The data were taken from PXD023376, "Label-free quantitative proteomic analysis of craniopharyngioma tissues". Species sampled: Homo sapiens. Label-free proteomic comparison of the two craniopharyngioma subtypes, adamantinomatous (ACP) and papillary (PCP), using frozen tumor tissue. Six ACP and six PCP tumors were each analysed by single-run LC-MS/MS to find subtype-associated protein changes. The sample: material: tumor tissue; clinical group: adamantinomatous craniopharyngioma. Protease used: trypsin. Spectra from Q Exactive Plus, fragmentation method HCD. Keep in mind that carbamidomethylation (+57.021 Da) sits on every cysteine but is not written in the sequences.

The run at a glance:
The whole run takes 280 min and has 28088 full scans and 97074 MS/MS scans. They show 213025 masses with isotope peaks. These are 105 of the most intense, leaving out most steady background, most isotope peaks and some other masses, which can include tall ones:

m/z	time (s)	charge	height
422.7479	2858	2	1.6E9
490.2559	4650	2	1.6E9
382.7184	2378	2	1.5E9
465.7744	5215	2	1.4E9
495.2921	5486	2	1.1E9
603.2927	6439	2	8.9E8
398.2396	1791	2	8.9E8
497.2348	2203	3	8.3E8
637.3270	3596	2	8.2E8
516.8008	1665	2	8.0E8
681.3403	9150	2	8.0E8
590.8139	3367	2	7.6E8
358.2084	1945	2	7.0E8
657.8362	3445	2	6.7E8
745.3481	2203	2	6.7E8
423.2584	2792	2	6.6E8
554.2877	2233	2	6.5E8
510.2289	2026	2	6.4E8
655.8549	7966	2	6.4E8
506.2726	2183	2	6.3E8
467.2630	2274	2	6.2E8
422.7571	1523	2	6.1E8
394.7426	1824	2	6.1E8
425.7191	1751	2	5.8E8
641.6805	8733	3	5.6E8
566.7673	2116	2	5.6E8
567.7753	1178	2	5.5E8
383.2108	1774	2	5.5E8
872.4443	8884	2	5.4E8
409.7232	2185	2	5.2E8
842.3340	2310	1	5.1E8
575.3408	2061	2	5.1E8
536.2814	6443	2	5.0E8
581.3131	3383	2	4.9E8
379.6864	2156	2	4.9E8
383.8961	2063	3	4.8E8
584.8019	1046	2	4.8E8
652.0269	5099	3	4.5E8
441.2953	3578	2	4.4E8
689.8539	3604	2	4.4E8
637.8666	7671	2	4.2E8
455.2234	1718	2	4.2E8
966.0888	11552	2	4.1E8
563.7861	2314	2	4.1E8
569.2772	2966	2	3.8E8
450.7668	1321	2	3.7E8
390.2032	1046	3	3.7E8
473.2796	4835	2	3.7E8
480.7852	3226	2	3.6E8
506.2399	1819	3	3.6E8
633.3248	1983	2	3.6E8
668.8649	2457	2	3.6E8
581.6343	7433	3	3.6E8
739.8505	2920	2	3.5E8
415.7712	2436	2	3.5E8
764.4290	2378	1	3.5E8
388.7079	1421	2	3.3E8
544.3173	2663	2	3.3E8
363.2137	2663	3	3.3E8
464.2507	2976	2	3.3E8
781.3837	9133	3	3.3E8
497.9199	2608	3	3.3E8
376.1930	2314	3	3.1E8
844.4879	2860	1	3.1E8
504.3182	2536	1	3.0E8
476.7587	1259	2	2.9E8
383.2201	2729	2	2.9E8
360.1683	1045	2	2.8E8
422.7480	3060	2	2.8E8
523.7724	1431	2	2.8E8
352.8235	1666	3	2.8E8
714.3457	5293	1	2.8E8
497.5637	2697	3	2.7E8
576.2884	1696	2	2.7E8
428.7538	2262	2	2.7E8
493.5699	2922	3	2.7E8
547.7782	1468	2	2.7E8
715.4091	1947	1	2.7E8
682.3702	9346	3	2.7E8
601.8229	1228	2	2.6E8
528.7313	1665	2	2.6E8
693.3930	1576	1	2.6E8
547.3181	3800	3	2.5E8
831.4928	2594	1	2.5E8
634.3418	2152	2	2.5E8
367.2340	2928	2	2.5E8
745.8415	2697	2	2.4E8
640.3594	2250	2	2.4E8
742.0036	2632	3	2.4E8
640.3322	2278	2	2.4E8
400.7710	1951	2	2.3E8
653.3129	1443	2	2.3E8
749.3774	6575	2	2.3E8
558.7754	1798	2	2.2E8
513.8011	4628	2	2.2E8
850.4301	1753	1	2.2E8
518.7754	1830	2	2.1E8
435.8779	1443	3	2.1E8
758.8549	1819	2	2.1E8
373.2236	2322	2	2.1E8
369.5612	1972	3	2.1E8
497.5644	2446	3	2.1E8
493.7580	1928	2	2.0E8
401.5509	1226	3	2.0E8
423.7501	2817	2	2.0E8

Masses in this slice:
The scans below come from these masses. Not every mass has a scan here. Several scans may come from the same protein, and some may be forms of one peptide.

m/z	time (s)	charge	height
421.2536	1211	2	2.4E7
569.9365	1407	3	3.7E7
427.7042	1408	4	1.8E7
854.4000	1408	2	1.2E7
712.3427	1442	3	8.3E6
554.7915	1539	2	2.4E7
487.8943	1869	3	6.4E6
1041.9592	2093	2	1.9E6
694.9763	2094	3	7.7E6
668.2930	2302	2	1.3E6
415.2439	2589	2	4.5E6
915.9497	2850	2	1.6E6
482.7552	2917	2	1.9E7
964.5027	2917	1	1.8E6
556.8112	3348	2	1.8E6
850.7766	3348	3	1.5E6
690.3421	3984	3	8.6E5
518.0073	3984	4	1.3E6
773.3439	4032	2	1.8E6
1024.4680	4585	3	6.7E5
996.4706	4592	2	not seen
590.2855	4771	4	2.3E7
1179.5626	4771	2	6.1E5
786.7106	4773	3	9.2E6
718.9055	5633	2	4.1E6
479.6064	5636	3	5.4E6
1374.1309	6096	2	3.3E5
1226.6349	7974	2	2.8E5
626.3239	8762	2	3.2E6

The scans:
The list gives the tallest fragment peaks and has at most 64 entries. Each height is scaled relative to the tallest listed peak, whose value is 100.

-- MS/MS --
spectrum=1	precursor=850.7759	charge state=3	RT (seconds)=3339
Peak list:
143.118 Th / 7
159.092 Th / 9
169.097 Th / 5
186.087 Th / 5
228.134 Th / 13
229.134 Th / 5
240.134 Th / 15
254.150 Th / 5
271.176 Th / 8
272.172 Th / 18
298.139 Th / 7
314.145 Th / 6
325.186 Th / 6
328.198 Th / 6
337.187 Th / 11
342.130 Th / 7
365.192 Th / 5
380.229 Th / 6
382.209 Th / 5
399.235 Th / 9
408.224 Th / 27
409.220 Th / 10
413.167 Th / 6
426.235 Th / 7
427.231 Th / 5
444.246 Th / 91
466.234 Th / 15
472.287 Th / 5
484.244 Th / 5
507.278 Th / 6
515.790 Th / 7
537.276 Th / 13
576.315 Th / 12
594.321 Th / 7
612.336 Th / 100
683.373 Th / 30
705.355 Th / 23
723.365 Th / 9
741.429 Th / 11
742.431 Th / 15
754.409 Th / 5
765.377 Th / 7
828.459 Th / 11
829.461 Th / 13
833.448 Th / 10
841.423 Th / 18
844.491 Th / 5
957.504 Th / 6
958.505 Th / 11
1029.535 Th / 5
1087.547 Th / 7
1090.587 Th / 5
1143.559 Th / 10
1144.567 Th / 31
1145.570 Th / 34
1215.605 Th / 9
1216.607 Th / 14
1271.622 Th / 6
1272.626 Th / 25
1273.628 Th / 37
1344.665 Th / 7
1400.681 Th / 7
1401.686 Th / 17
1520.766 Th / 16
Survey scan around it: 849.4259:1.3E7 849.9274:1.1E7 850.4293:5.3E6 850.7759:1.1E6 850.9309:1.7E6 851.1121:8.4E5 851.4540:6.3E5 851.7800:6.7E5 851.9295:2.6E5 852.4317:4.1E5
Peak annotations: 705.355 -> y7; 958.505 -> y10; 1029.535 -> y11; 765.377 -> b8; 1520.766 -> b16; 841.423 -> y9-H2O; 723.365 -> b15-H2O^2
Putative peptide: GPRGDQGPVGRTGEVGAVGPPGFAGEK with an M+1 precursor, probability 50%
Protein: Collagen alpha-2(I) chain (COL1A2, P08123), if the peptide is right

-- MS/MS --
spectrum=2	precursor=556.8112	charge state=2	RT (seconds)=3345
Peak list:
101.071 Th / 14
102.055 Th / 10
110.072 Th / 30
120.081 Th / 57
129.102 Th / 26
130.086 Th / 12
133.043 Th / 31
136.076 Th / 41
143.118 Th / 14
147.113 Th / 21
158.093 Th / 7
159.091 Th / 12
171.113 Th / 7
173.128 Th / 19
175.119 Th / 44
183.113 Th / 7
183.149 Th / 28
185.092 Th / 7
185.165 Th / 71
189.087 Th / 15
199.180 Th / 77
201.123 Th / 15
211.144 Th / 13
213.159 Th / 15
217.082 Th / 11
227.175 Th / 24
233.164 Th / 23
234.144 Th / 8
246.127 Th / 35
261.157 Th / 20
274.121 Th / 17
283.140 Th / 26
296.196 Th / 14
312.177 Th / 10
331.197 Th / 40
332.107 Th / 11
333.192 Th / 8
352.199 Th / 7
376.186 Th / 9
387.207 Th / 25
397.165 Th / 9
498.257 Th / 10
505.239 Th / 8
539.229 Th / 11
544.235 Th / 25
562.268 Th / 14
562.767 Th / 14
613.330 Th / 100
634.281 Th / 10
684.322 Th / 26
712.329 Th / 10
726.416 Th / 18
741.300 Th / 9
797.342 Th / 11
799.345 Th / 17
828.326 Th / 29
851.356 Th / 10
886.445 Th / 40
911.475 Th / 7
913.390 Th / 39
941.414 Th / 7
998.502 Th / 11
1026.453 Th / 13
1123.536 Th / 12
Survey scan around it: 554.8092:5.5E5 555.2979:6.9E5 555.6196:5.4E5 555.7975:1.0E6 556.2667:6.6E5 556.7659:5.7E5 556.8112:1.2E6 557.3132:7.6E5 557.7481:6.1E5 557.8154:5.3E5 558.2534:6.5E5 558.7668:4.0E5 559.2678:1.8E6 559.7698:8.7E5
Peak annotations: 147.113 -> y1; 234.144 -> y2; 331.197 -> y3; 613.330 -> y6; 726.416 -> y7; 886.445 -> y8; 227.175 -> b2; 387.207 -> b3; 129.102 -> y1-H2O; 130.086 -> y1-NH3; 199.180 -> a2; 283.140 -> PGQ internal; 101.071 -> immonium Q; 133.043 -> immonium C(cam)
Putative peptide: LICLPGQPSK, probability 99%
Protein: Protein PTHB1 (BBS9, Q3SYG4)
Likely also present: HMQFPPMYEENSR, charge 3, m/z 555.91; its peaks: 175.119 -> y1; 397.165 -> b3; 505.239 -> y4; 544.235 -> b4; 634.281 -> y5; 797.342 -> y6

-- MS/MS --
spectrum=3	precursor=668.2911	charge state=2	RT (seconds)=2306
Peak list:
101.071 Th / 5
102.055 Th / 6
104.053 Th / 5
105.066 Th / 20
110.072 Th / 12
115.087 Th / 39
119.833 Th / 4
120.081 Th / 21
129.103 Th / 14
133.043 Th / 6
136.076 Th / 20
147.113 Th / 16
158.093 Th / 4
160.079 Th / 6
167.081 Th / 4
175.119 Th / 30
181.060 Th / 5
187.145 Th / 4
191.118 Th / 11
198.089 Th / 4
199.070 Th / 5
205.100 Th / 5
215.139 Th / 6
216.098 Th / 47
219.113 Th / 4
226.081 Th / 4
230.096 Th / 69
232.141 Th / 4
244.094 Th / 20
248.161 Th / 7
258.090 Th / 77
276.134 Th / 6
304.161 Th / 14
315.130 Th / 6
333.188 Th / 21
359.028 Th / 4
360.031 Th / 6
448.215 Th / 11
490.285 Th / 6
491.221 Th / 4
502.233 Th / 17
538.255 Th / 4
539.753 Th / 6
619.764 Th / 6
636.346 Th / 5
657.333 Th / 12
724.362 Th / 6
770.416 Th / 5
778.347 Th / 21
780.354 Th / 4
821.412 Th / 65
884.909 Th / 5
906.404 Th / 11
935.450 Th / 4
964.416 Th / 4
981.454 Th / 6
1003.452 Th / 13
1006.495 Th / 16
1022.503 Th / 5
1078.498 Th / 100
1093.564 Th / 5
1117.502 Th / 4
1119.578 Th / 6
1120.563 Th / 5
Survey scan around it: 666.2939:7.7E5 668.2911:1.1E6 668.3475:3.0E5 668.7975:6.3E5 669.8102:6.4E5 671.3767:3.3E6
Peak annotations: 175.119 -> y1; 333.188 -> y3; 448.215 -> y4; 724.362 -> y6; 821.412 -> y7; 981.454 -> y8; 491.221 -> y8^2; 1078.498 -> y9; 539.753 -> y9^2; 619.764 -> y10^2; 258.090 -> b2; 158.093 -> y1-NH3; 964.416 -> y8-NH3; 230.096 -> a2; 133.043 -> immonium C(cam); 136.076 -> immonium Y
Putative peptide: PCPCPYIDASR, probability 99%
Protein: Basement membrane-specific heparan sulfate proteoglycan core protein (HSPG2, P98160)

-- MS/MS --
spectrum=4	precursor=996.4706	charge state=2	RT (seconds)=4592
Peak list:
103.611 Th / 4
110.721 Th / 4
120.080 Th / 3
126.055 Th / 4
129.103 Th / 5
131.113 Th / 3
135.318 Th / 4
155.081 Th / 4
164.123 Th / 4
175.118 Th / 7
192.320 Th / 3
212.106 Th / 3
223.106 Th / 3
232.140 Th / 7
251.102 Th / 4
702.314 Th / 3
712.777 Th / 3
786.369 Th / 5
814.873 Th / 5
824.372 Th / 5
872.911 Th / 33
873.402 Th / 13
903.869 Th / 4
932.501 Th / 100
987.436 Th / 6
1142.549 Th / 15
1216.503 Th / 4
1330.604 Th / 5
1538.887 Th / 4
Peak annotations: 175.118 -> y1; 232.140 -> y2; 702.314 -> y7; 1142.549 -> y11; 1330.604 -> y13; 786.369 -> y16^2; 814.873 -> y17^2; 251.102 -> b2; 223.106 -> a2
Putative peptide: SYLGPGSTSPLETSGNPN(+0.98)GR, probability 85%
Protein: Sodium-dependent neutral amino acid transporter SLC6A17 (SLC6A17, Q9H1V8)

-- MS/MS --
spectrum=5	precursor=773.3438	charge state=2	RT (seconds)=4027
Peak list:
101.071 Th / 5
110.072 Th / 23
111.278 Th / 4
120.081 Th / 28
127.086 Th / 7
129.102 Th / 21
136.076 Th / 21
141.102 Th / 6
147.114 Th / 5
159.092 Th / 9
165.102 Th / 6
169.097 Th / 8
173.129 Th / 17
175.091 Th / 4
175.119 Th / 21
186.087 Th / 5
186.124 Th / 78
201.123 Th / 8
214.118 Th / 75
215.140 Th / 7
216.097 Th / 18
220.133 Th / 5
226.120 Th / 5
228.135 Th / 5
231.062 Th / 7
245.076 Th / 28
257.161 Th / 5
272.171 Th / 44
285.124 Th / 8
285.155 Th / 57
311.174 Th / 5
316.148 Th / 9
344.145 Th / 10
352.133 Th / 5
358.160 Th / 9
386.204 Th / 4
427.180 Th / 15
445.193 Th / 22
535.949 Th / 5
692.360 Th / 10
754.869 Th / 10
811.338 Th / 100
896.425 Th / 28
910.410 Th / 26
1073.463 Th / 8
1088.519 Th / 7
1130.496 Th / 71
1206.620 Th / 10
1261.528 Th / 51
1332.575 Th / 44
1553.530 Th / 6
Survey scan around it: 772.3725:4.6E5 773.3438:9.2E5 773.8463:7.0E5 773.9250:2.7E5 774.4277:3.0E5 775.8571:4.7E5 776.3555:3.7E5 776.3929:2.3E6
Peak annotations: 175.119 -> y1; 811.338 -> y6; 910.410 -> y7; 1073.463 -> y8; 1130.496 -> y9; 1261.528 -> y10; 1332.575 -> y11; 214.118 -> b2; 285.155 -> b3; 186.124 -> a2; 257.161 -> a3; 352.133 -> MGY internal; 136.076 -> immonium Y
Putative peptide: NVAMGYVPCEYSR, probability 99%
Protein: Aminomethyltransferase, mitochondrial (AMT, P48728)

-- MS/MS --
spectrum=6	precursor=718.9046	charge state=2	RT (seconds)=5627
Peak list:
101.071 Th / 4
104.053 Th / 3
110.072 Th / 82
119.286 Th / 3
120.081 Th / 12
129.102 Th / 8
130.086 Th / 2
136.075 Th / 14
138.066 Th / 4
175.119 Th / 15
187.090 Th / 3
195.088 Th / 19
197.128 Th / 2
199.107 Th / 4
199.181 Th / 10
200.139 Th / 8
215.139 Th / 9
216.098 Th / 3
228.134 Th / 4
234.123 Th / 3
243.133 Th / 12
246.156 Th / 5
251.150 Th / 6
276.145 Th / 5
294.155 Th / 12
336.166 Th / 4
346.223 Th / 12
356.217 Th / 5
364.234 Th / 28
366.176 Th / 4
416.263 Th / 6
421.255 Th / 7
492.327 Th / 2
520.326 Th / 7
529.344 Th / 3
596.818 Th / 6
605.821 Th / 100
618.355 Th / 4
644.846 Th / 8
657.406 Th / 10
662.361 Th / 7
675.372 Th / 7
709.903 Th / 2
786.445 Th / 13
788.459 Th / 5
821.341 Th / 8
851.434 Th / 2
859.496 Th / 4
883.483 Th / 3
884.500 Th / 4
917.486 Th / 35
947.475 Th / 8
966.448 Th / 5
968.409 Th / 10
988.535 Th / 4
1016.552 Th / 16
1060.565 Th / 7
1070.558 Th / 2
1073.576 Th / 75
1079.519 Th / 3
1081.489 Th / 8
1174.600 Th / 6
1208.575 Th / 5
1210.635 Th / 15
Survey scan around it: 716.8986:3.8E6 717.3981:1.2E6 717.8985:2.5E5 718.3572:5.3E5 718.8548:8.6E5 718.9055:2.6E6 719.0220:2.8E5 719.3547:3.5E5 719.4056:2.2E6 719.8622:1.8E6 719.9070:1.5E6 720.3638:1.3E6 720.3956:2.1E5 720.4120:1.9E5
Peak annotations: 175.119 -> y1; 246.156 -> y2; 416.263 -> y4; 529.344 -> y5; 657.406 -> y6; 786.445 -> y7; 917.486 -> y8; 1016.552 -> y9; 1073.576 -> y10; 1210.635 -> y11; 605.821 -> y11^2; 662.361 -> y12^2; 364.234 -> b3; 421.255 -> b4; 520.326 -> b5; 596.818 -> y11-H2O^2; 346.223 -> b3-H2O; 1060.565 -> b10-H2O; 199.181 -> a2; 492.327 -> a5; 709.903 -> prec-H2O^2; 195.088 -> HG internal; 251.150 -> LH internal; 294.155 -> HGV internal; 101.071 -> immonium Q; 104.053 -> immonium M; 110.072 -> immonium H
Putative peptide: LLHGVMEQLGIAR, probability 99%
Protein: Neuroendocrine protein 7B2 (SCG5, P05408)

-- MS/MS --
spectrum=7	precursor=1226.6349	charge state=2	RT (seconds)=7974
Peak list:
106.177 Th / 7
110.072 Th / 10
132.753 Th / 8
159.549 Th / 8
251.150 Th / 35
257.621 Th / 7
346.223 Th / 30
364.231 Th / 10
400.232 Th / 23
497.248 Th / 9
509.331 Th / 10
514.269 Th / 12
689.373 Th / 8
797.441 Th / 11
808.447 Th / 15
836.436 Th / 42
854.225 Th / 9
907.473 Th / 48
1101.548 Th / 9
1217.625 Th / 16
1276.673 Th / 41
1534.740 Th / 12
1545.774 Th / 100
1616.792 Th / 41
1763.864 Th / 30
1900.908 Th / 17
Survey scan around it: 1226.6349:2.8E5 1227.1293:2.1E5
Peak annotations: 400.232 -> y3; 514.269 -> y4; 1276.673 -> y11; 1545.774 -> y14; 1616.792 -> y15; 1763.864 -> y16; 1900.908 -> y17; 1101.548 -> y20^2; 251.150 -> b2; 364.231 -> b3; 689.373 -> b6; 836.436 -> b7; 907.473 -> b8; 497.248 -> y4-NH3; 346.223 -> b3-H2O; 808.447 -> a7; 1217.625 -> prec-H2O^2; 110.072 -> immonium H
Putative peptide: HLISTHFAPGDFQGFALVNPQR, probability 90%
Protein: Basement membrane-specific heparan sulfate proteoglycan core protein (HSPG2, P98160)

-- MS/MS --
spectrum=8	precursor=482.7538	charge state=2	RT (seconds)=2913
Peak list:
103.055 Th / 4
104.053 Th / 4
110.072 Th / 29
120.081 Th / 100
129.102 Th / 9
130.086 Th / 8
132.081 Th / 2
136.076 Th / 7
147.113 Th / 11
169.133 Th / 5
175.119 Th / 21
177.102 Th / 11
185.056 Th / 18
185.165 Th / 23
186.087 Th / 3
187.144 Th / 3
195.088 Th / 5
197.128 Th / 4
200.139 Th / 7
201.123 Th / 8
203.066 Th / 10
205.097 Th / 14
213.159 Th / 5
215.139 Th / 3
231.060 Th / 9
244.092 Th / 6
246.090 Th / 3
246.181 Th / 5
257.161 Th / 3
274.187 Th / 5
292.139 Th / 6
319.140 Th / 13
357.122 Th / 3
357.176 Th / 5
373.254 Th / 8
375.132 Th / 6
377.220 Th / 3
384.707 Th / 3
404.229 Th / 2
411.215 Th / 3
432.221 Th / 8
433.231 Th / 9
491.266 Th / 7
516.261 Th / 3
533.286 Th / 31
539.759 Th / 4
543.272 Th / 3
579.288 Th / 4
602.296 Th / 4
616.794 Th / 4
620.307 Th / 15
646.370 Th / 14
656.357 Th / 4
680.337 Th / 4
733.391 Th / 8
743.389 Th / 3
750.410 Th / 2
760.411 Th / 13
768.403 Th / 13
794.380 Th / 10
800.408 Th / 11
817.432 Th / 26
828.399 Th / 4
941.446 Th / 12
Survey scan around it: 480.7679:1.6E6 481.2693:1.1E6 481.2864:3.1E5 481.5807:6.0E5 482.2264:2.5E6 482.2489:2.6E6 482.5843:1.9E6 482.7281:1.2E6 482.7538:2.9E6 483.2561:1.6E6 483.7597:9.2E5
Peak annotations: 175.119 -> y1; 274.187 -> y2; 373.254 -> y3; 533.286 -> y4; 646.370 -> y5; 760.411 -> y6; 817.432 -> y7; 205.097 -> b2; 319.140 -> b3; 432.221 -> b4; 257.161 -> y2-NH3; 516.261 -> y4-NH3; 743.389 -> y6-NH3; 800.408 -> y7-NH3; 177.102 -> a2; 404.229 -> a4; 120.081 -> immonium F
Putative peptide: FGNICVVR, probability 99%
Protein: Splicing factor 3B subunit 3 (SF3B3, Q15393)
Likely also present: VLPGHFNTFGAER, charge 3, m/z 482.25; its peaks: 213.159 -> b2; 579.288 -> y5; 680.337 -> y6; 794.380 -> y7; 941.446 -> y8

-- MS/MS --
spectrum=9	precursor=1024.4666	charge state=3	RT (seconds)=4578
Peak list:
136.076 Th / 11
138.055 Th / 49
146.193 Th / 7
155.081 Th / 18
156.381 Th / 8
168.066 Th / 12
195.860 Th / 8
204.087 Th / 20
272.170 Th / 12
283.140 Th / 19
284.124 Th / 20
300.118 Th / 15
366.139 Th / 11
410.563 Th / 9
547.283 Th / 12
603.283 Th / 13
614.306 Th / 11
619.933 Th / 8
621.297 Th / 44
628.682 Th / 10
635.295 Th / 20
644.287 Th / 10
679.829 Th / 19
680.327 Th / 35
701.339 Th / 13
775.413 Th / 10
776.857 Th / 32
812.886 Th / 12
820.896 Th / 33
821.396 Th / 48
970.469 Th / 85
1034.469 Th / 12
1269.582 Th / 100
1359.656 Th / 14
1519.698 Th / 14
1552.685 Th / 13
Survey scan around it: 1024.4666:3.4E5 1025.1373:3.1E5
Peak annotations: 272.170 -> y2; 614.306 -> y6; 701.339 -> y7; 970.469 -> y10; 1269.582 -> y13; 635.295 -> y13^2; 1552.685 -> y16; 776.857 -> y16^2; 155.081 -> b2; 621.297 -> b8; 1519.698 -> b17; 603.283 -> b8-H2O; 283.140 -> GPQ internal; 284.124 -> PGE internal; 300.118 -> GEP(+15.99) internal
Putative peptide: GPP(+15.99)GPAGAP(+15.99)GPQGFQGNPGEP(+15.99)GEP(+15.99)GVSGPMGPR, probability 35%
Protein: Collagen alpha-1(II) chain (COL2A1, P02458), if the peptide is right

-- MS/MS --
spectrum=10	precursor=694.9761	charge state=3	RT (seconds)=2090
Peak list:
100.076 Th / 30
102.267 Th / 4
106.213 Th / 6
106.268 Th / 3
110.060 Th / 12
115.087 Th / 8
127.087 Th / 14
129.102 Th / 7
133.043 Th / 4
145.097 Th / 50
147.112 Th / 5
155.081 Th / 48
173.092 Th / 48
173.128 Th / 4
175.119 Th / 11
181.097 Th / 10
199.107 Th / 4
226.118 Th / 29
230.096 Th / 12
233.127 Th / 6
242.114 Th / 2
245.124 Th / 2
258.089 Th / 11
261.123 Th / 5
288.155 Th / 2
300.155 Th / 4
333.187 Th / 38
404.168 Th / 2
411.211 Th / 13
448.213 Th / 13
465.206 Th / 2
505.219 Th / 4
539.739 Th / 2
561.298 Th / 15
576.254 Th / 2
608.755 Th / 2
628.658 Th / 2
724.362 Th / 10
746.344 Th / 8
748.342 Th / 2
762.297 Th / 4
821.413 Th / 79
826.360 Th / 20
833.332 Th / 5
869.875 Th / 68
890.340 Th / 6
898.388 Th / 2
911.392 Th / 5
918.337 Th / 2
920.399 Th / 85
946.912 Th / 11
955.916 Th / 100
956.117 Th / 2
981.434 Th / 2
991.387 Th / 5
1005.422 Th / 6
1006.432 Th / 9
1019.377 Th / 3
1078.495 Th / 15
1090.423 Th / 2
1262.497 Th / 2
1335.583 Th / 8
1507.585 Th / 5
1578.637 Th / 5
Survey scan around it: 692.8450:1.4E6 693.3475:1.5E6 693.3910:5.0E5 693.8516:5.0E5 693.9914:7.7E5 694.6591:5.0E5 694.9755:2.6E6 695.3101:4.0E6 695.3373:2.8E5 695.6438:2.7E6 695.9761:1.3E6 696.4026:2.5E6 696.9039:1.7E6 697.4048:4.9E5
Compared with scan 3, the neutral mass is about 747.34 Da heavier. The peaks in common include that scan's y1, y3, y4, y6, y7 and y9. Moved by the same mass: that scan's b2 to 1005.422 (b9 here).
Peak annotations: 175.119 -> y1; 333.187 -> y3; 448.213 -> y4; 561.298 -> y5; 724.362 -> y6; 821.413 -> y7; 411.211 -> y7^2; 1078.495 -> y9; 1335.583 -> y11; 746.344 -> y12^2; 826.360 -> y13^2; 869.875 -> y14^2; 920.399 -> y15^2; 955.916 -> y16^2; 1006.432 -> y17^2; 173.092 -> b2; 748.342 -> b7; 1005.422 -> b9; 1262.497 -> b11; 911.392 -> b16^2; 245.124 -> y2-NH3; 946.912 -> y16-H2O^2; 155.081 -> b2-H2O; 226.118 -> b3-H2O; 145.097 -> a2; 230.096 -> PC-CO internal; 233.127 -> PY-CO internal; 258.089 -> PC internal; 261.123 -> PY internal; 300.155 -> IDA internal; 404.168 -> SCR internal; 505.219 -> TSCR internal; 133.043 -> immonium C(cam)
Putative peptide: ATATSCRPCPCPYIDASR, probability 99%
Protein: Basement membrane-specific heparan sulfate proteoglycan core protein (HSPG2, P98160)

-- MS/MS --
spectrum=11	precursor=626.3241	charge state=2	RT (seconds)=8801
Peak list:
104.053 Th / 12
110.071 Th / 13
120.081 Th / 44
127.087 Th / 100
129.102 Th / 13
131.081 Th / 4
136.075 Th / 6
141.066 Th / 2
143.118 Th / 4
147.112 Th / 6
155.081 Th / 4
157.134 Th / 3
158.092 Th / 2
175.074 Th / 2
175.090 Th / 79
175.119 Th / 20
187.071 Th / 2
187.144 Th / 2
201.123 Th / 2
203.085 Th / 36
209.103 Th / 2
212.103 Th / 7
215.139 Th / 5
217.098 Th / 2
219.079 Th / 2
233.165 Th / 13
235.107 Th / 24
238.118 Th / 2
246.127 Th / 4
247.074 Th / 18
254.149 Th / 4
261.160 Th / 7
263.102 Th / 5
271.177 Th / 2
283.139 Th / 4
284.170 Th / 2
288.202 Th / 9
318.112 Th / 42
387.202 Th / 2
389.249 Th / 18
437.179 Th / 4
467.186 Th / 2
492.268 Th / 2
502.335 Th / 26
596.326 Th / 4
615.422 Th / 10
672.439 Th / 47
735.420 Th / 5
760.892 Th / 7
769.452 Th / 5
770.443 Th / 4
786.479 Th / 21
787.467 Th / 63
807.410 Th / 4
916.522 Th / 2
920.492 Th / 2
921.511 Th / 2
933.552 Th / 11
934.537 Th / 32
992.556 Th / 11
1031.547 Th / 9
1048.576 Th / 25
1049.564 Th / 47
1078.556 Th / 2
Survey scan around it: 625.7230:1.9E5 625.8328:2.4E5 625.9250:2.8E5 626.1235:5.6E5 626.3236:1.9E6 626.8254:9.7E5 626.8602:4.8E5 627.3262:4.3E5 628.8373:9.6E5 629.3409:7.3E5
Peak annotations: 175.119 -> y1; 288.202 -> y2; 389.249 -> y3; 502.335 -> y4; 615.422 -> y5; 672.439 -> y6; 787.467 -> y7; 934.537 -> y8; 1049.564 -> y9; 203.085 -> b2; 318.112 -> b3; 158.092 -> y1-NH3; 271.177 -> y2-NH3; 769.452 -> y7-H2O; 770.443 -> y7-NH3; 916.522 -> y8-H2O; 1031.547 -> y9-H2O; 175.090 -> a2; 187.144 -> LT-CO internal; 215.139 -> LT internal; 219.079 -> MD-CO internal; 235.107 -> DF-CO internal; 247.074 -> MD internal; 263.102 -> DF internal; 104.053 -> immonium M; 120.081 -> immonium F
Putative peptide: AMDFN(+0.98)GILTIR, probability 99%
Protein: Basement membrane-specific heparan sulfate proteoglycan core protein (HSPG2, P98160)

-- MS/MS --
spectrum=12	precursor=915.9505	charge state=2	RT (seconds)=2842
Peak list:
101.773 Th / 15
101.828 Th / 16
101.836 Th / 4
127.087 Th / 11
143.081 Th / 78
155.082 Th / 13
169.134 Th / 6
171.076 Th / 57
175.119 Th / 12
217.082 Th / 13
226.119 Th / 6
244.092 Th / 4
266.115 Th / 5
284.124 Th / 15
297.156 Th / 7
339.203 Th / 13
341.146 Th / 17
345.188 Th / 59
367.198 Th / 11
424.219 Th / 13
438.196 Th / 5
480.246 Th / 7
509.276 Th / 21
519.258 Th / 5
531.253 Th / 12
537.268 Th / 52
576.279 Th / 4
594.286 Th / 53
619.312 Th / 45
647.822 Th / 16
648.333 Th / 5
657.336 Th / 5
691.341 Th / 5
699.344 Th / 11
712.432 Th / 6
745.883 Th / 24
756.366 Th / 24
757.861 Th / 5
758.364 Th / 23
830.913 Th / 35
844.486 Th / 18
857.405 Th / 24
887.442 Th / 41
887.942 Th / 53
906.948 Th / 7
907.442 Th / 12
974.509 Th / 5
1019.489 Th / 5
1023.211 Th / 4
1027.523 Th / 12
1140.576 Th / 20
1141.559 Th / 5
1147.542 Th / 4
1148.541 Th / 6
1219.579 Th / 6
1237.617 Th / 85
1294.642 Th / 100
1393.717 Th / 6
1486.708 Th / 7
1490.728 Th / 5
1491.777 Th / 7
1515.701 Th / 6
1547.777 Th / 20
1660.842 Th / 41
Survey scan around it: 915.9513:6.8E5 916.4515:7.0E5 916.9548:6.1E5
Peak annotations: 175.119 -> y1; 345.188 -> y3; 531.253 -> y5; 699.344 -> y7; 756.366 -> y8; 857.405 -> y9; 1027.523 -> y11; 1140.576 -> y12; 1237.617 -> y13; 619.312 -> y13^2; 1294.642 -> y14; 647.822 -> y14^2; 1393.717 -> y15; 745.883 -> y16^2; 1547.777 -> y17; 1660.842 -> y18; 830.913 -> y18^2; 887.442 -> y19^2; 171.076 -> b2; 284.124 -> b3; 341.146 -> b4; 438.196 -> b5; 537.268 -> b6; 594.286 -> b7; 691.341 -> b8; 974.509 -> b11; 1486.708 -> b17; 266.115 -> b3-H2O; 519.258 -> b6-H2O; 576.279 -> b7-H2O; 143.081 -> a2; 509.276 -> a6; 906.948 -> prec-H2O^2; 907.442 -> prec-NH3^2; 127.087 -> GP-CO internal; 155.082 -> GP internal; 226.119 -> GPA internal; 367.198 -> P(+15.99)GPV internal; 424.219 -> P(+15.99)GPVG internal; 480.246 -> P(+15.99)P(+15.99)GPV internal; 887.942 -> y19^2 M+1
Putative peptide: GP(+15.99)P(+15.99)GPVGPP(+15.99)GLTGPAGEP(+15.99)GR, probability 75%
Protein: Collagen alpha-1(II) chain (COL2A1, P02458), if the peptide is right

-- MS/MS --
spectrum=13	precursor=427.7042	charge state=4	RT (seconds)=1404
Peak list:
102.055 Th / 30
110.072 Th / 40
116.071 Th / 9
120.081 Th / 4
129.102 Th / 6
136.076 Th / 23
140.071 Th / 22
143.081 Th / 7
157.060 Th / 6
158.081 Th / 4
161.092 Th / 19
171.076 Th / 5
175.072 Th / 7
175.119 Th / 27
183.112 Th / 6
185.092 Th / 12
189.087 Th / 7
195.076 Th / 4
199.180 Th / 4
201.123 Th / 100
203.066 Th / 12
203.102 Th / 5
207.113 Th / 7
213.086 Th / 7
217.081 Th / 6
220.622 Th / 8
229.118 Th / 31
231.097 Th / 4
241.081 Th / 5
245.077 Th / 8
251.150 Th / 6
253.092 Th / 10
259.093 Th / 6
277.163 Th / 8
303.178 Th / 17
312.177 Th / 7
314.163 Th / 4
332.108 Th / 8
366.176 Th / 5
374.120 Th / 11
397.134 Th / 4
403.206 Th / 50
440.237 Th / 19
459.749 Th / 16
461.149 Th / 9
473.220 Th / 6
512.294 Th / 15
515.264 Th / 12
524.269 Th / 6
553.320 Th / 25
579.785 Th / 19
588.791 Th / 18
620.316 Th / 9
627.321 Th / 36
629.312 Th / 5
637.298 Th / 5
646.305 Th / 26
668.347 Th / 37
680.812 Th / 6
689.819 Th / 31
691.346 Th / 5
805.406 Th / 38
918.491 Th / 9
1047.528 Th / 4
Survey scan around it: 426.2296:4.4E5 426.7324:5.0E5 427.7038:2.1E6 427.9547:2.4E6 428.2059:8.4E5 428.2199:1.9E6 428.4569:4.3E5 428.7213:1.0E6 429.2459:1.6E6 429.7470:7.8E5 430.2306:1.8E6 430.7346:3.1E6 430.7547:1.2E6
Peak annotations: 175.119 -> y1; 303.178 -> y2; 440.237 -> y3; 220.622 -> y3^2; 553.320 -> y4; 277.163 -> y4^2; 668.347 -> y5; 805.406 -> y6; 403.206 -> y6^2; 918.491 -> y7; 459.749 -> y7^2; 1047.528 -> y8; 524.269 -> y8^2; 588.791 -> y9^2; 646.305 -> y10^2; 689.819 -> y11^2; 229.118 -> b2; 515.264 -> y8-H2O^2; 579.785 -> y9-H2O^2; 637.298 -> y10-H2O^2; 680.812 -> y11-H2O^2; 201.123 -> a2; 161.092 -> TS-CO internal; 171.076 -> TS-H2O internal; 175.072 -> SD-CO internal; 189.087 -> TS internal; 203.066 -> SD internal; 203.102 -> ET-CO internal; 213.086 -> ET-H2O internal; 217.081 -> DE-CO internal; 231.097 -> ET internal; 241.081 -> EE-H2O internal; 245.077 -> DE internal; 251.150 -> IH internal; 253.092 -> HD internal; 259.093 -> EE internal; 332.108 -> SDE internal; 366.176 -> IHD internal; 374.120 -> DEE internal; 461.149 -> SDEE internal; 102.055 -> immonium E; 110.072 -> immonium H
Putative peptide: VETSDEEIHDLHQR, probability 99%
Protein: Epoxide hydrolase 1 (EPHX1, P07099)

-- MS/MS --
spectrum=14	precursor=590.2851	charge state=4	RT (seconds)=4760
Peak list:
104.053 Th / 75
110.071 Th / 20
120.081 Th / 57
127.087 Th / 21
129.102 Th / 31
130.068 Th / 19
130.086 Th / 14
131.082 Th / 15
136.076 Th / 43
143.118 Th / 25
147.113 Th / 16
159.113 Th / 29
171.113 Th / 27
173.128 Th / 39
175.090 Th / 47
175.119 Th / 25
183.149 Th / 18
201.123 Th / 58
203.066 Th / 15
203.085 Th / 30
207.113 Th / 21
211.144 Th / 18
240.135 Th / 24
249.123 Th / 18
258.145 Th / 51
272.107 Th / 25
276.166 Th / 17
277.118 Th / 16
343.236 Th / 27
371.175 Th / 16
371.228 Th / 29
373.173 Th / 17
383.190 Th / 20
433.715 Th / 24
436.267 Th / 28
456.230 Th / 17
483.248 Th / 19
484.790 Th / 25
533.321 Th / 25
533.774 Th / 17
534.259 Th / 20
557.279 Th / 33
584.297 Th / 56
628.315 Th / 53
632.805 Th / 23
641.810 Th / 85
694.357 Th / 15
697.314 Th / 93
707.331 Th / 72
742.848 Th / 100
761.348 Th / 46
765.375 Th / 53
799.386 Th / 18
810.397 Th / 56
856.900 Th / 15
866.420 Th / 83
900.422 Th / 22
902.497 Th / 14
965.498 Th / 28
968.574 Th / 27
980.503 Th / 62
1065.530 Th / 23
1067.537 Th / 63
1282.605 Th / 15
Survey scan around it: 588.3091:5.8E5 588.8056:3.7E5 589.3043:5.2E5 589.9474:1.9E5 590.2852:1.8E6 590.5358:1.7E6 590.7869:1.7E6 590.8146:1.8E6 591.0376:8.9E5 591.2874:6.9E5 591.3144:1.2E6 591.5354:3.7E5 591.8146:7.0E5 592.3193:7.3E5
Peak annotations: 175.119 -> y1; 456.230 -> y4; 557.279 -> y5; 628.315 -> y6; 765.375 -> y7; 383.190 -> y7^2; 866.420 -> y8; 433.715 -> y8^2; 965.498 -> y9; 483.248 -> y9^2; 533.774 -> y10^2; 584.297 -> y11^2; 1282.605 -> y12; 641.810 -> y12^2; 707.331 -> y13^2; 742.848 -> y14^2; 799.386 -> y15^2; 856.900 -> y16^2; 900.422 -> y17^2; 203.085 -> b2; 761.348 -> b8; 632.805 -> y12-H2O^2; 272.107 -> b3-H2O; 371.175 -> b4-H2O; 175.090 -> a2; 143.118 -> GL-CO internal; 171.113 -> GL internal; 173.128 -> LS-CO internal; 201.123 -> LS internal; 203.066 -> SD internal; 240.135 -> ASV-H2O internal; 258.145 -> ASV internal; 373.173 -> GLSD internal; 104.053 -> immonium M; 110.071 -> immonium H
Putative peptide: MASVGLSDIAMDTTVTHATSHGR, probability 99%
Protein: Basement membrane-specific heparan sulfate proteoglycan core protein (HSPG2, P98160)

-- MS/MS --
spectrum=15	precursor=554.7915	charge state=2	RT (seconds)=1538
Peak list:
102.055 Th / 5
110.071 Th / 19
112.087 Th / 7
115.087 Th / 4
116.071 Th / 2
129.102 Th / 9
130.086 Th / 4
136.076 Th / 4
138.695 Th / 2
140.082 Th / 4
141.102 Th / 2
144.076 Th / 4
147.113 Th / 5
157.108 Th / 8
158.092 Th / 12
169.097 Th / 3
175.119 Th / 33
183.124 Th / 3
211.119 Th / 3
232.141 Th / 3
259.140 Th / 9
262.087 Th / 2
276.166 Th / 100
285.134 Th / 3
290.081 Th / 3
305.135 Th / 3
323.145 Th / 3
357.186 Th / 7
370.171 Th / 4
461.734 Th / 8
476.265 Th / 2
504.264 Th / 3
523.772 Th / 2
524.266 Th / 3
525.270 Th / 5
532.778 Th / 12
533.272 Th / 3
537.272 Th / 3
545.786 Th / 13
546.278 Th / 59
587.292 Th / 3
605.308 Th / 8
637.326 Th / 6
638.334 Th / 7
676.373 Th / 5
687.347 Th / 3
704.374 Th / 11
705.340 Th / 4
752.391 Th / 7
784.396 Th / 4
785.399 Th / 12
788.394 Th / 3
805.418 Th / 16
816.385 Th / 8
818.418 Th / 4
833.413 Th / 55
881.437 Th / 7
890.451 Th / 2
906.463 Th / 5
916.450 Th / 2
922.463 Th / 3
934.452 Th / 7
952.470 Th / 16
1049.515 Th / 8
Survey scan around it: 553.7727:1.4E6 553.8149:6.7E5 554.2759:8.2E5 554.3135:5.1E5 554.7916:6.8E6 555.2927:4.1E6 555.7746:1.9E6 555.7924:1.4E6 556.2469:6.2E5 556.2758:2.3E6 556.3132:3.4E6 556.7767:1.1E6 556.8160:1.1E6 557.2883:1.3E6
Peak annotations: 175.119 -> y1; 276.166 -> y2; 752.391 -> y6; 881.437 -> y7; 952.470 -> y8; 357.186 -> b3; 504.264 -> b4; 605.308 -> b5; 704.374 -> b6; 833.413 -> b7; 934.452 -> b8; 157.108 -> y1-H2O; 158.092 -> y1-NH3; 259.140 -> y2-NH3; 211.119 -> b2-NH3; 587.292 -> b5-H2O; 687.347 -> b6-NH3; 816.385 -> b7-NH3; 916.450 -> b8-H2O; 676.373 -> a6; 805.418 -> a7; 906.463 -> a8; 545.786 -> prec-H2O^2; 546.278 -> prec-NH3^2; 102.055 -> immonium E; 112.087 -> immonium R-NH3
Putative peptide: RAEFTVETR, probability 99%
Protein: Filamin-A (FLNA, P21333)

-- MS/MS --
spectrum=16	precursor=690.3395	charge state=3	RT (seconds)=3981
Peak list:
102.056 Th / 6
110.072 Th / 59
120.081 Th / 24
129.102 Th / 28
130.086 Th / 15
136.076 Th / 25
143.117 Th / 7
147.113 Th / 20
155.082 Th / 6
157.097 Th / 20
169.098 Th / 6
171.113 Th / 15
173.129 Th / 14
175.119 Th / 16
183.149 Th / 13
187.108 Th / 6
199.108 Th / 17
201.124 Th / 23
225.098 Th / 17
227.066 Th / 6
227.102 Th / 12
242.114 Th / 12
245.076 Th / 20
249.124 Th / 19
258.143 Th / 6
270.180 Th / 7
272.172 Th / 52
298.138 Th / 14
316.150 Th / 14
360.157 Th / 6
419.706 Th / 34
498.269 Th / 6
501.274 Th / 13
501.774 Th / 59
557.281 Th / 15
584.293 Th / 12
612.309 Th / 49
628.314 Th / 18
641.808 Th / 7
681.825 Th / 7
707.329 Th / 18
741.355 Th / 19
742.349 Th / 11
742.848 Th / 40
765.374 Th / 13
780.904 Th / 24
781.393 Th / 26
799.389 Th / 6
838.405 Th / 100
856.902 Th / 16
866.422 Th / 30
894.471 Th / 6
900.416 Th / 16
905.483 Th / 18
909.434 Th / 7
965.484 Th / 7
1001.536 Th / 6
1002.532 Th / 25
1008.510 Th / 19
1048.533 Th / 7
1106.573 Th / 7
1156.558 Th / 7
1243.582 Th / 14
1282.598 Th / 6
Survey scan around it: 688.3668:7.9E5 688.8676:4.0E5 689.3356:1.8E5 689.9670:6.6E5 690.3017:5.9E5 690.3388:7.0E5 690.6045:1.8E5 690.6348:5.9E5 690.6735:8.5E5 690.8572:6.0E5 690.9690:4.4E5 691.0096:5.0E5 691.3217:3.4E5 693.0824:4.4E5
Against scan 14, this peptide measures about 289.11 Da lighter. The peaks in common include that scan's y11^2, y12, y12^2, y13^2, y14^2, y15^2, y16^2 and y17^2.
Peak annotations: 175.119 -> y1; 557.281 -> y5; 628.314 -> y6; 765.374 -> y7; 866.422 -> y8; 965.484 -> y9; 584.293 -> y11^2; 1282.598 -> y12; 641.808 -> y12^2; 707.329 -> y13^2; 742.848 -> y14^2; 799.389 -> y15^2; 856.902 -> y16^2; 900.416 -> y17^2; 157.097 -> b2; 270.180 -> b3; 1048.533 -> y10-H2O; 129.102 -> a2; 258.143 -> GLS internal; 298.138 -> LSD-H2O internal; 316.150 -> LSD internal; 110.072 -> immonium H
Putative peptide: VGLSDIAMDTTVTHATSHGR, probability 99%
Protein: Basement membrane-specific heparan sulfate proteoglycan core protein (HSPG2, P98160)

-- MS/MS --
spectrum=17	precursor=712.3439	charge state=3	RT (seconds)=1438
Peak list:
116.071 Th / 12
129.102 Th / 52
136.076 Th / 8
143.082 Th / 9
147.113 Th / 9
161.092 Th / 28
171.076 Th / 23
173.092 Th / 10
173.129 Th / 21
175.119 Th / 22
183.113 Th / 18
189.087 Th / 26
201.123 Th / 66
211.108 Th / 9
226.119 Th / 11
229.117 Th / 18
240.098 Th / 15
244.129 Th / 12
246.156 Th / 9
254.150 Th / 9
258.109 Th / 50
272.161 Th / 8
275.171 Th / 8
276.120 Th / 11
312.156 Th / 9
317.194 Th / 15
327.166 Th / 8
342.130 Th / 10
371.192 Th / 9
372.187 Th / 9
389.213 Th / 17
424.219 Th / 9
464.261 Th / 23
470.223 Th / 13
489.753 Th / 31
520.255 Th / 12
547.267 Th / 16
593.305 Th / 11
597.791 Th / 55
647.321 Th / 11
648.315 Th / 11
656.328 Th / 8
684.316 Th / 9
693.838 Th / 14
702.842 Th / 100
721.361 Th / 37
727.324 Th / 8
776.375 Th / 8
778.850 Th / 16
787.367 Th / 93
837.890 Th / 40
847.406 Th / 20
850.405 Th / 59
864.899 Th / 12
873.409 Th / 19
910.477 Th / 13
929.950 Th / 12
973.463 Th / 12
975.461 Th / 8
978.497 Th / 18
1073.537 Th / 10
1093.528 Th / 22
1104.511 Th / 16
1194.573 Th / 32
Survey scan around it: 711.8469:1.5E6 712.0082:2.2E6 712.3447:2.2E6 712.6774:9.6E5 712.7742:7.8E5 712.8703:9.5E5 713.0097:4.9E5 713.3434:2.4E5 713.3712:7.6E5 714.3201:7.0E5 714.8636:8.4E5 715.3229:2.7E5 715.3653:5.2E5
Peak annotations: 147.113 -> y1; 648.315 -> y6; 776.375 -> y7; 847.406 -> y8; 424.219 -> y8^2; 975.461 -> y9; 173.092 -> b3^2; 129.102 -> y1-H2O; 1104.511 -> y10-H2O; 327.166 -> b3-H2O; 470.223 -> b9-NH3^2; 189.087 -> a2
Putative peptide: SEKPLENGTGFQAQDISGQ(+0.98)K, probability 30%; or SEKPLENGTGFQAQ(+0.98)DISGQK, probability 20%
Too few site-determining ions to place the modification firmly.
Protein: E3 SUMO-protein ligase RanBP2 (RANBP2, P49792), if the peptide is right

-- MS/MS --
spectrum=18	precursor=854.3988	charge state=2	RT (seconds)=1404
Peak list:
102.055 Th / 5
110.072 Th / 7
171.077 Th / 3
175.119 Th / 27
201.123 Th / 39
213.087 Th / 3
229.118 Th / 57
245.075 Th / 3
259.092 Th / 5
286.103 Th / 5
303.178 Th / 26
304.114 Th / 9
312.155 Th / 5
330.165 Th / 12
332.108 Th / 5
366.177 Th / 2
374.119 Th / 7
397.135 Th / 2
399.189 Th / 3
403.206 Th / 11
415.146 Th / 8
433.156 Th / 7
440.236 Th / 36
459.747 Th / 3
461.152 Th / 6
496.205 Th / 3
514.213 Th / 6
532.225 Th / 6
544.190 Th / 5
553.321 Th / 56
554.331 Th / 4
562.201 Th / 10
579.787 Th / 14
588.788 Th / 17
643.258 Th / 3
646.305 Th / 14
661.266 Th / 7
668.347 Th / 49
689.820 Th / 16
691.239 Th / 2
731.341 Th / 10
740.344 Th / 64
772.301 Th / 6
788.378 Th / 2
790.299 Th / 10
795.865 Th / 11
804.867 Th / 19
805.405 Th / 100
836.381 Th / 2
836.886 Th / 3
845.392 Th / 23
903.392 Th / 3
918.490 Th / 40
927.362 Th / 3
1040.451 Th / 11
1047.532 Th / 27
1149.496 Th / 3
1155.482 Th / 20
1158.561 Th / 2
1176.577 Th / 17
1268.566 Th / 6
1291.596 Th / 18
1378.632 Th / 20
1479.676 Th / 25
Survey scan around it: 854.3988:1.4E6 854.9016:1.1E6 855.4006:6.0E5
The same neutral mass as scan 13, at another charge and at about the same time. The peaks in common include that scan's y5, y6, y7, y7^2, y8, y9^2, y10^2 and y11^2.
Peak annotations: 175.119 -> y1; 303.178 -> y2; 440.236 -> y3; 553.321 -> y4; 668.347 -> y5; 805.405 -> y6; 918.490 -> y7; 459.747 -> y7^2; 1047.532 -> y8; 1176.577 -> y9; 588.788 -> y9^2; 1291.596 -> y10; 646.305 -> y10^2; 1378.632 -> y11; 689.820 -> y11^2; 1479.676 -> y12; 740.344 -> y12^2; 804.867 -> y13^2; 229.118 -> b2; 330.165 -> b3; 532.225 -> b5; 661.266 -> b6; 903.392 -> b8; 1040.451 -> b9; 1155.482 -> b10; 1268.566 -> b11; 788.378 -> y6-NH3; 1158.561 -> y9-H2O; 579.787 -> y9-H2O^2; 731.341 -> y12-H2O^2; 795.865 -> y13-H2O^2; 312.155 -> b3-H2O; 399.189 -> b4-H2O; 514.213 -> b5-H2O; 643.258 -> b6-H2O; 772.301 -> b7-H2O; 201.123 -> a2; 845.392 -> prec-H2O^2; 245.075 -> DE internal; 259.092 -> EE internal; 286.103 -> TSD-H2O internal; 304.114 -> TSD internal; 332.108 -> SDE internal; 366.177 -> IHD internal; 374.119 -> DEE internal; 433.156 -> ETSD internal; 461.152 -> SDEE internal; 102.055 -> immonium E; 110.072 -> immonium H
Putative peptide: VETSDEEIHDLHQR, probability 99%
Protein: Epoxide hydrolase 1 (EPHX1, P07099)

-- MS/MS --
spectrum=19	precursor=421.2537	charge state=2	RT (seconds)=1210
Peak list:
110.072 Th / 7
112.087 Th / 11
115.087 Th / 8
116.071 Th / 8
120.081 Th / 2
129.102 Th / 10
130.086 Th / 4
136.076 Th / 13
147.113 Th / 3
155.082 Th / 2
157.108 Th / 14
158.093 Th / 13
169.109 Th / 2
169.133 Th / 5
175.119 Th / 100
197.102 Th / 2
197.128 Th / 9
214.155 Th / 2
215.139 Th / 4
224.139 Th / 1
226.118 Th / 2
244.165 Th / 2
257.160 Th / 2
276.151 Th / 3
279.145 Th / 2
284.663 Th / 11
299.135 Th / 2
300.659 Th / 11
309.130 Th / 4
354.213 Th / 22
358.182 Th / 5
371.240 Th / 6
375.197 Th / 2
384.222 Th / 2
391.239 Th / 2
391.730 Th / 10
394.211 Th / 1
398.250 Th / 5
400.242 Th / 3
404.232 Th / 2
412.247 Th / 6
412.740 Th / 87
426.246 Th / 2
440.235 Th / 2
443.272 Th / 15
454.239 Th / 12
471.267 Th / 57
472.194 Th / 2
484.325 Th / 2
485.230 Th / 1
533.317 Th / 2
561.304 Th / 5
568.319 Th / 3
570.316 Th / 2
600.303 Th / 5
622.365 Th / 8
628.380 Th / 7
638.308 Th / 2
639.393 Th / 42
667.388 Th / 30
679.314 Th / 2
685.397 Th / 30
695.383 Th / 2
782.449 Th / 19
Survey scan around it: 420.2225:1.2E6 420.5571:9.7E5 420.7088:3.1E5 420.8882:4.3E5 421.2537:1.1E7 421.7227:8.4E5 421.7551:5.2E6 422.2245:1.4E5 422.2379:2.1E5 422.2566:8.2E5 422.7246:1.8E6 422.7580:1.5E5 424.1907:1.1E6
Peak annotations: 175.119 -> y1; 371.240 -> y3; 484.325 -> y4; 628.380 -> y6; 685.397 -> y7; 358.182 -> b4; 471.267 -> b5; 568.319 -> b6; 284.663 -> b6^2; 667.388 -> b7; 157.108 -> y1-H2O; 158.093 -> y1-NH3; 257.160 -> y2-NH3; 354.213 -> y3-NH3; 197.102 -> b2-NH3; 454.239 -> b5-NH3; 276.151 -> b6-NH3^2; 443.272 -> a5; 639.393 -> a7; 412.247 -> prec-H2O^2; 412.740 -> prec-NH3^2; 169.133 -> PV-CO internal; 197.128 -> PV internal; 112.087 -> immonium R-NH3
Putative peptide: RGGSLPVR, probability 99%
Protein: Basement membrane-specific heparan sulfate proteoglycan core protein (HSPG2, P98160)

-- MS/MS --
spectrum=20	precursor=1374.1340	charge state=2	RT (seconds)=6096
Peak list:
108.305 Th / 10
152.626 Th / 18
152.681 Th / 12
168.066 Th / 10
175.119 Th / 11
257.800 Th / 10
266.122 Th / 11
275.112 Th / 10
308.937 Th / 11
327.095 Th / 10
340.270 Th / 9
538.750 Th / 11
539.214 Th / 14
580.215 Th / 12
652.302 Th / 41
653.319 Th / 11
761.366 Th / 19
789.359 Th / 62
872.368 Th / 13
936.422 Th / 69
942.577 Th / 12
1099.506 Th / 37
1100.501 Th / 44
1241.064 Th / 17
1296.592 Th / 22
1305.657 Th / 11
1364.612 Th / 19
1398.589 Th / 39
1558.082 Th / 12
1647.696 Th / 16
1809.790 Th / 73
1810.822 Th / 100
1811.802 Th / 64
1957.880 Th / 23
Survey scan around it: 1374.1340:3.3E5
Peak annotations: 175.119 -> y1; 872.368 -> y6; 1099.506 -> y9; 1398.589 -> y12; 1809.790 -> y16; 266.122 -> b2; 539.214 -> b5; 652.302 -> b6; 789.359 -> b7; 936.422 -> b8; 761.366 -> a7; 1364.612 -> prec-NH3^2; 1100.501 -> y9 M+1
Putative peptide: HQGSELHFPSVQPSDAGVYICTCR with an M+2 precursor, probability 70%; or HQGSELHFPSVQ(+0.98)PSDAGVYICTCR with an M+1 precursor, probability 20%
Deamidation and a 13C precursor both add about 1 Da.
Protein: Basement membrane-specific heparan sulfate proteoglycan core protein (HSPG2, P98160)

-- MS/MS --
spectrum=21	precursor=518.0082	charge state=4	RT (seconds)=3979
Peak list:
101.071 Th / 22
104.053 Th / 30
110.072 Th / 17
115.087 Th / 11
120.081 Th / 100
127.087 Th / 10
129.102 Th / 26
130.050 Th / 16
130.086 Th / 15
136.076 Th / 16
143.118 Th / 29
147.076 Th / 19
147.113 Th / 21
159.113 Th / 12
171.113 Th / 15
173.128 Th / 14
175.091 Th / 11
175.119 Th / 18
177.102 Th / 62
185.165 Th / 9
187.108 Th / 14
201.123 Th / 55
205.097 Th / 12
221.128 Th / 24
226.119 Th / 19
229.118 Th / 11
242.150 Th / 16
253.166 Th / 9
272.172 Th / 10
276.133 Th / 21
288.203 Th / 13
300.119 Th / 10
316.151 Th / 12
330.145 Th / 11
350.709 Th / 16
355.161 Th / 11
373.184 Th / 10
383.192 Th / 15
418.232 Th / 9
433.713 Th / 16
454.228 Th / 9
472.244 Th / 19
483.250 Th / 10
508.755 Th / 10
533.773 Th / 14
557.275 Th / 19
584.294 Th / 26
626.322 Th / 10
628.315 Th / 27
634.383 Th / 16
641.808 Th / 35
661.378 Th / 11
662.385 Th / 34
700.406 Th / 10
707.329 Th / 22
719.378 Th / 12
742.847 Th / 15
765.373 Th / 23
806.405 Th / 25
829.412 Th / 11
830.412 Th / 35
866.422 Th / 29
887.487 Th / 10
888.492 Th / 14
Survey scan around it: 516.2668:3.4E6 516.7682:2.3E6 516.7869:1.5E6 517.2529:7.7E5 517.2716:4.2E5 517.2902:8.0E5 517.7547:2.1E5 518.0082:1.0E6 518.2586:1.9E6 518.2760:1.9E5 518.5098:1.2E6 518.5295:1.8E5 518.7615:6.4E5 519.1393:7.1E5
Same neutral mass as scan 16, at another charge and at about the same time. Shared peaks include that scan's y5, y6, y7, y8, y11^2, y12^2, y13^2 and y14^2.
Peak annotations: 175.119 -> y1; 557.275 -> y5; 628.315 -> y6; 765.373 -> y7; 383.192 -> y7^2; 866.422 -> y8; 433.713 -> y8^2; 483.250 -> y9^2; 533.773 -> y10^2; 584.294 -> y11^2; 641.808 -> y12^2; 707.329 -> y13^2; 742.847 -> y14^2; 472.244 -> b5; 454.228 -> b5-H2O; 129.102 -> a2; 316.151 -> LSD internal; 104.053 -> immonium M; 110.072 -> immonium H
Putative peptide: VGLSDIAMDTTVTHATSHGR, probability 99%
Protein: Basement membrane-specific heparan sulfate proteoglycan core protein (HSPG2, P98160)

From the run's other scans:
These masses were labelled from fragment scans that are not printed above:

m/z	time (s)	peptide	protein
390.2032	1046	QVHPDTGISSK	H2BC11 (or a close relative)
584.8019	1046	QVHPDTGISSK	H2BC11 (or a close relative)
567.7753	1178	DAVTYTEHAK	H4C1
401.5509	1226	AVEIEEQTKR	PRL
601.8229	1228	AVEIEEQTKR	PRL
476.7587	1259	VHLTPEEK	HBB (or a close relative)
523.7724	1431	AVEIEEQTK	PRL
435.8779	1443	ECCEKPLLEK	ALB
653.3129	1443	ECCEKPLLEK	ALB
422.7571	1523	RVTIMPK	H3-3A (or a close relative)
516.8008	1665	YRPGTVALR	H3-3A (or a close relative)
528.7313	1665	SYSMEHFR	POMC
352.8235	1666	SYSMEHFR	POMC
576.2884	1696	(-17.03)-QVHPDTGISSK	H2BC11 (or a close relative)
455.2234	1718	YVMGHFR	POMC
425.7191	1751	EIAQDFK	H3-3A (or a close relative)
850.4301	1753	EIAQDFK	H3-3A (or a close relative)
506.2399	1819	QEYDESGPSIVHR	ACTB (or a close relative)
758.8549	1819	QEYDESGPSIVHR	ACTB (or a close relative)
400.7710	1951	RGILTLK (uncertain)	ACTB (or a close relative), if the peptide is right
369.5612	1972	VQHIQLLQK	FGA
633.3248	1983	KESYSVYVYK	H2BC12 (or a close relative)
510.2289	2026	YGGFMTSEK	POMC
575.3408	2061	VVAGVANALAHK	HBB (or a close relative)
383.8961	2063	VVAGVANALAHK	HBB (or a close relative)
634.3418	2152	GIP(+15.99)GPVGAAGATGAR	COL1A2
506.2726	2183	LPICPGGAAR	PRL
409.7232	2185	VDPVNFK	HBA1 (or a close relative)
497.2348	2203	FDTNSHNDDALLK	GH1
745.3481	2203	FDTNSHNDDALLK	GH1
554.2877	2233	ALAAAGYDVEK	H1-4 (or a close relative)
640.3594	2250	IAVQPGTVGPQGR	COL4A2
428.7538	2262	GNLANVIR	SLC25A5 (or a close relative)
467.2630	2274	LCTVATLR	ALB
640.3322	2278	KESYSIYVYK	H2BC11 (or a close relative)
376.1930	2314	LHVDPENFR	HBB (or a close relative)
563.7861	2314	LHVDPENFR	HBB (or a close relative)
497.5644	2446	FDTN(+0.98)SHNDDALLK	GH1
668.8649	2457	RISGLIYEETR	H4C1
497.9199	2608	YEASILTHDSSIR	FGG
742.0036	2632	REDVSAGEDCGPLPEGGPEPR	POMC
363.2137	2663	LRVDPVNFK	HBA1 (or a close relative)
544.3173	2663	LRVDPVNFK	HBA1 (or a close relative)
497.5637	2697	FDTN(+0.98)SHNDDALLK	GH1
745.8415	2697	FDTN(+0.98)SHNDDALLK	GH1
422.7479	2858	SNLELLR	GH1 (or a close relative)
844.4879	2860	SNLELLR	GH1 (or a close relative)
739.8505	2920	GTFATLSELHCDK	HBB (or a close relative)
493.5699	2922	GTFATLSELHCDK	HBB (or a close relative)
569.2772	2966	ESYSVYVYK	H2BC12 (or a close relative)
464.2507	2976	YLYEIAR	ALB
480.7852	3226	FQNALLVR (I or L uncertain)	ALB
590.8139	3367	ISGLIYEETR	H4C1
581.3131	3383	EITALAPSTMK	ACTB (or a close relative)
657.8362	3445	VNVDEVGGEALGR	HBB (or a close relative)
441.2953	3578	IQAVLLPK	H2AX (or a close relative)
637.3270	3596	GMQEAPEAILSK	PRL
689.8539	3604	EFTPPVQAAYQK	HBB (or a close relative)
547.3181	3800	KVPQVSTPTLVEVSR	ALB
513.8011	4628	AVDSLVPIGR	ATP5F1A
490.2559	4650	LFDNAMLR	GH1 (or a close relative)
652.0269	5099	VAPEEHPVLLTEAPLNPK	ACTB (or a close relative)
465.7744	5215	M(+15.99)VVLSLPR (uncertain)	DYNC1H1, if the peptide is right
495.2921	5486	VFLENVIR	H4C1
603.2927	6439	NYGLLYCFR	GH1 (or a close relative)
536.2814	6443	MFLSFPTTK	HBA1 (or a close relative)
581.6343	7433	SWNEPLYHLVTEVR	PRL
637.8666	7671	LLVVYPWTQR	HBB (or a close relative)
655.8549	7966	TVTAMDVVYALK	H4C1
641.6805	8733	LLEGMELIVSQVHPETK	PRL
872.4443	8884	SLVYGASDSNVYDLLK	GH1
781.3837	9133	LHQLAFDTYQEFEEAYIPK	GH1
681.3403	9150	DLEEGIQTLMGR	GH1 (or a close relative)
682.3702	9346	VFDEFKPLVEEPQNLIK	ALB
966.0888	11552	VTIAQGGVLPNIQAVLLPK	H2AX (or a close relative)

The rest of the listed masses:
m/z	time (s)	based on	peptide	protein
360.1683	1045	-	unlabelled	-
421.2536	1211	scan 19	RGGSLPVR	HSPG2
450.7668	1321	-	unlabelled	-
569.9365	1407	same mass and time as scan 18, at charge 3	VETSDEEIHDLHQR	EPHX1
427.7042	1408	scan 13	VETSDEEIHDLHQR	EPHX1
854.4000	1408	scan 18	VETSDEEIHDLHQR	EPHX1
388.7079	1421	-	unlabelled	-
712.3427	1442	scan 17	SEKPLENGTGFQAQDISGQ(+0.98)K (only a guess)	RANBP2, if the peptide is right
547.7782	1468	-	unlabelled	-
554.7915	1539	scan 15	RAEFTVETR	FLNA
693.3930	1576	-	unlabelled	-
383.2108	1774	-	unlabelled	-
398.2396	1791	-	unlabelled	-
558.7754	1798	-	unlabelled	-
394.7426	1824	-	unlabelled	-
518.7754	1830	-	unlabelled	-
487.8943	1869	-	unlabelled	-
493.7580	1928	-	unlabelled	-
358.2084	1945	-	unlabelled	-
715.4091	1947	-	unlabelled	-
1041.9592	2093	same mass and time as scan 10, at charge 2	ATATSCRPCPCPYIDASR	HSPG2
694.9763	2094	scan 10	ATATSCRPCPCPYIDASR	HSPG2
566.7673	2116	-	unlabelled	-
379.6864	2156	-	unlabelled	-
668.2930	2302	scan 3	PCPCPYIDASR	HSPG2
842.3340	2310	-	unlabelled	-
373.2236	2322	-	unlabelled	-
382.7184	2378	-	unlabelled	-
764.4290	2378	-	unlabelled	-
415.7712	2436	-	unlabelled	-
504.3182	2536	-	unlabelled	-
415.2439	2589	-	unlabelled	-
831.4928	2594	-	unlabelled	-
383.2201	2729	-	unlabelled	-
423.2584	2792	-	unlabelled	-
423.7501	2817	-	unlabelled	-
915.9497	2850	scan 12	GP(+15.99)P(+15.99)GPVGPP(+15.99)GLTGPAGEP(+15.99)GR (uncertain)	COL2A1, if the peptide is right
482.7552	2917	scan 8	FGNICVVR	SF3B3
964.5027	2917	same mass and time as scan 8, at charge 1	FGNICVVR	SF3B3
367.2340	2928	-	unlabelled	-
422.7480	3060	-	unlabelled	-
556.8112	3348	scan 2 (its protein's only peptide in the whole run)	LICLPGQPSK	BBS9 (rests on one peptide)
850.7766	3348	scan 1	GPRGDQGPVGRTGEVGAVGPPGFAGEK with an M+1 precursor (uncertain)	COL1A2, if the peptide is right
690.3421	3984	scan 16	VGLSDIAMDTTVTHATSHGR	HSPG2
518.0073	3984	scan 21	VGLSDIAMDTTVTHATSHGR	HSPG2
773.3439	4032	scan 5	NVAMGYVPCEYSR	AMT
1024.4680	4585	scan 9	GPP(+15.99)GPAGAP(+15.99)GPQGFQGNPGEP(+15.99)GEP(+15.99)GVSGPMGPR (only a guess)	COL2A1, if the peptide is right
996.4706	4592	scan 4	SYLGPGSTSPLETSGNPN(+0.98)GR	SLC6A17
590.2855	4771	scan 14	MASVGLSDIAMDTTVTHATSHGR	HSPG2
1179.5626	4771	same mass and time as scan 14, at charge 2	MASVGLSDIAMDTTVTHATSHGR	HSPG2
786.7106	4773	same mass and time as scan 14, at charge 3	MASVGLSDIAMDTTVTHATSHGR	HSPG2
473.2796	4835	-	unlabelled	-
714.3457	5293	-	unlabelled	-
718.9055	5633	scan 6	LLHGVMEQLGIAR	SCG5
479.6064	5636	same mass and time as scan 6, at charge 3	LLHGVMEQLGIAR	SCG5
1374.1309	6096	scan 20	HQGSELHFPSVQPSDAGVYICTCR with an M+2 precursor (uncertain)	HSPG2
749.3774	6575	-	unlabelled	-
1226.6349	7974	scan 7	HLISTHFAPGDFQGFALVNPQR	HSPG2
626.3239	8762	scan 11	AMDFN(+0.98)GILTIR	HSPG2

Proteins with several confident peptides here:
- Scans 3, 7, 10, 11, 14, 16, 19, 20 and 21: 8 peptides of Basement membrane-specific heparan sulfate proteoglycan core protein (HSPG2, P98160). These scans cover residues 702-724, 806-823, 1342-1363, 1726-1749, 1818-1828 and 2377-2384 of its 4391 residues.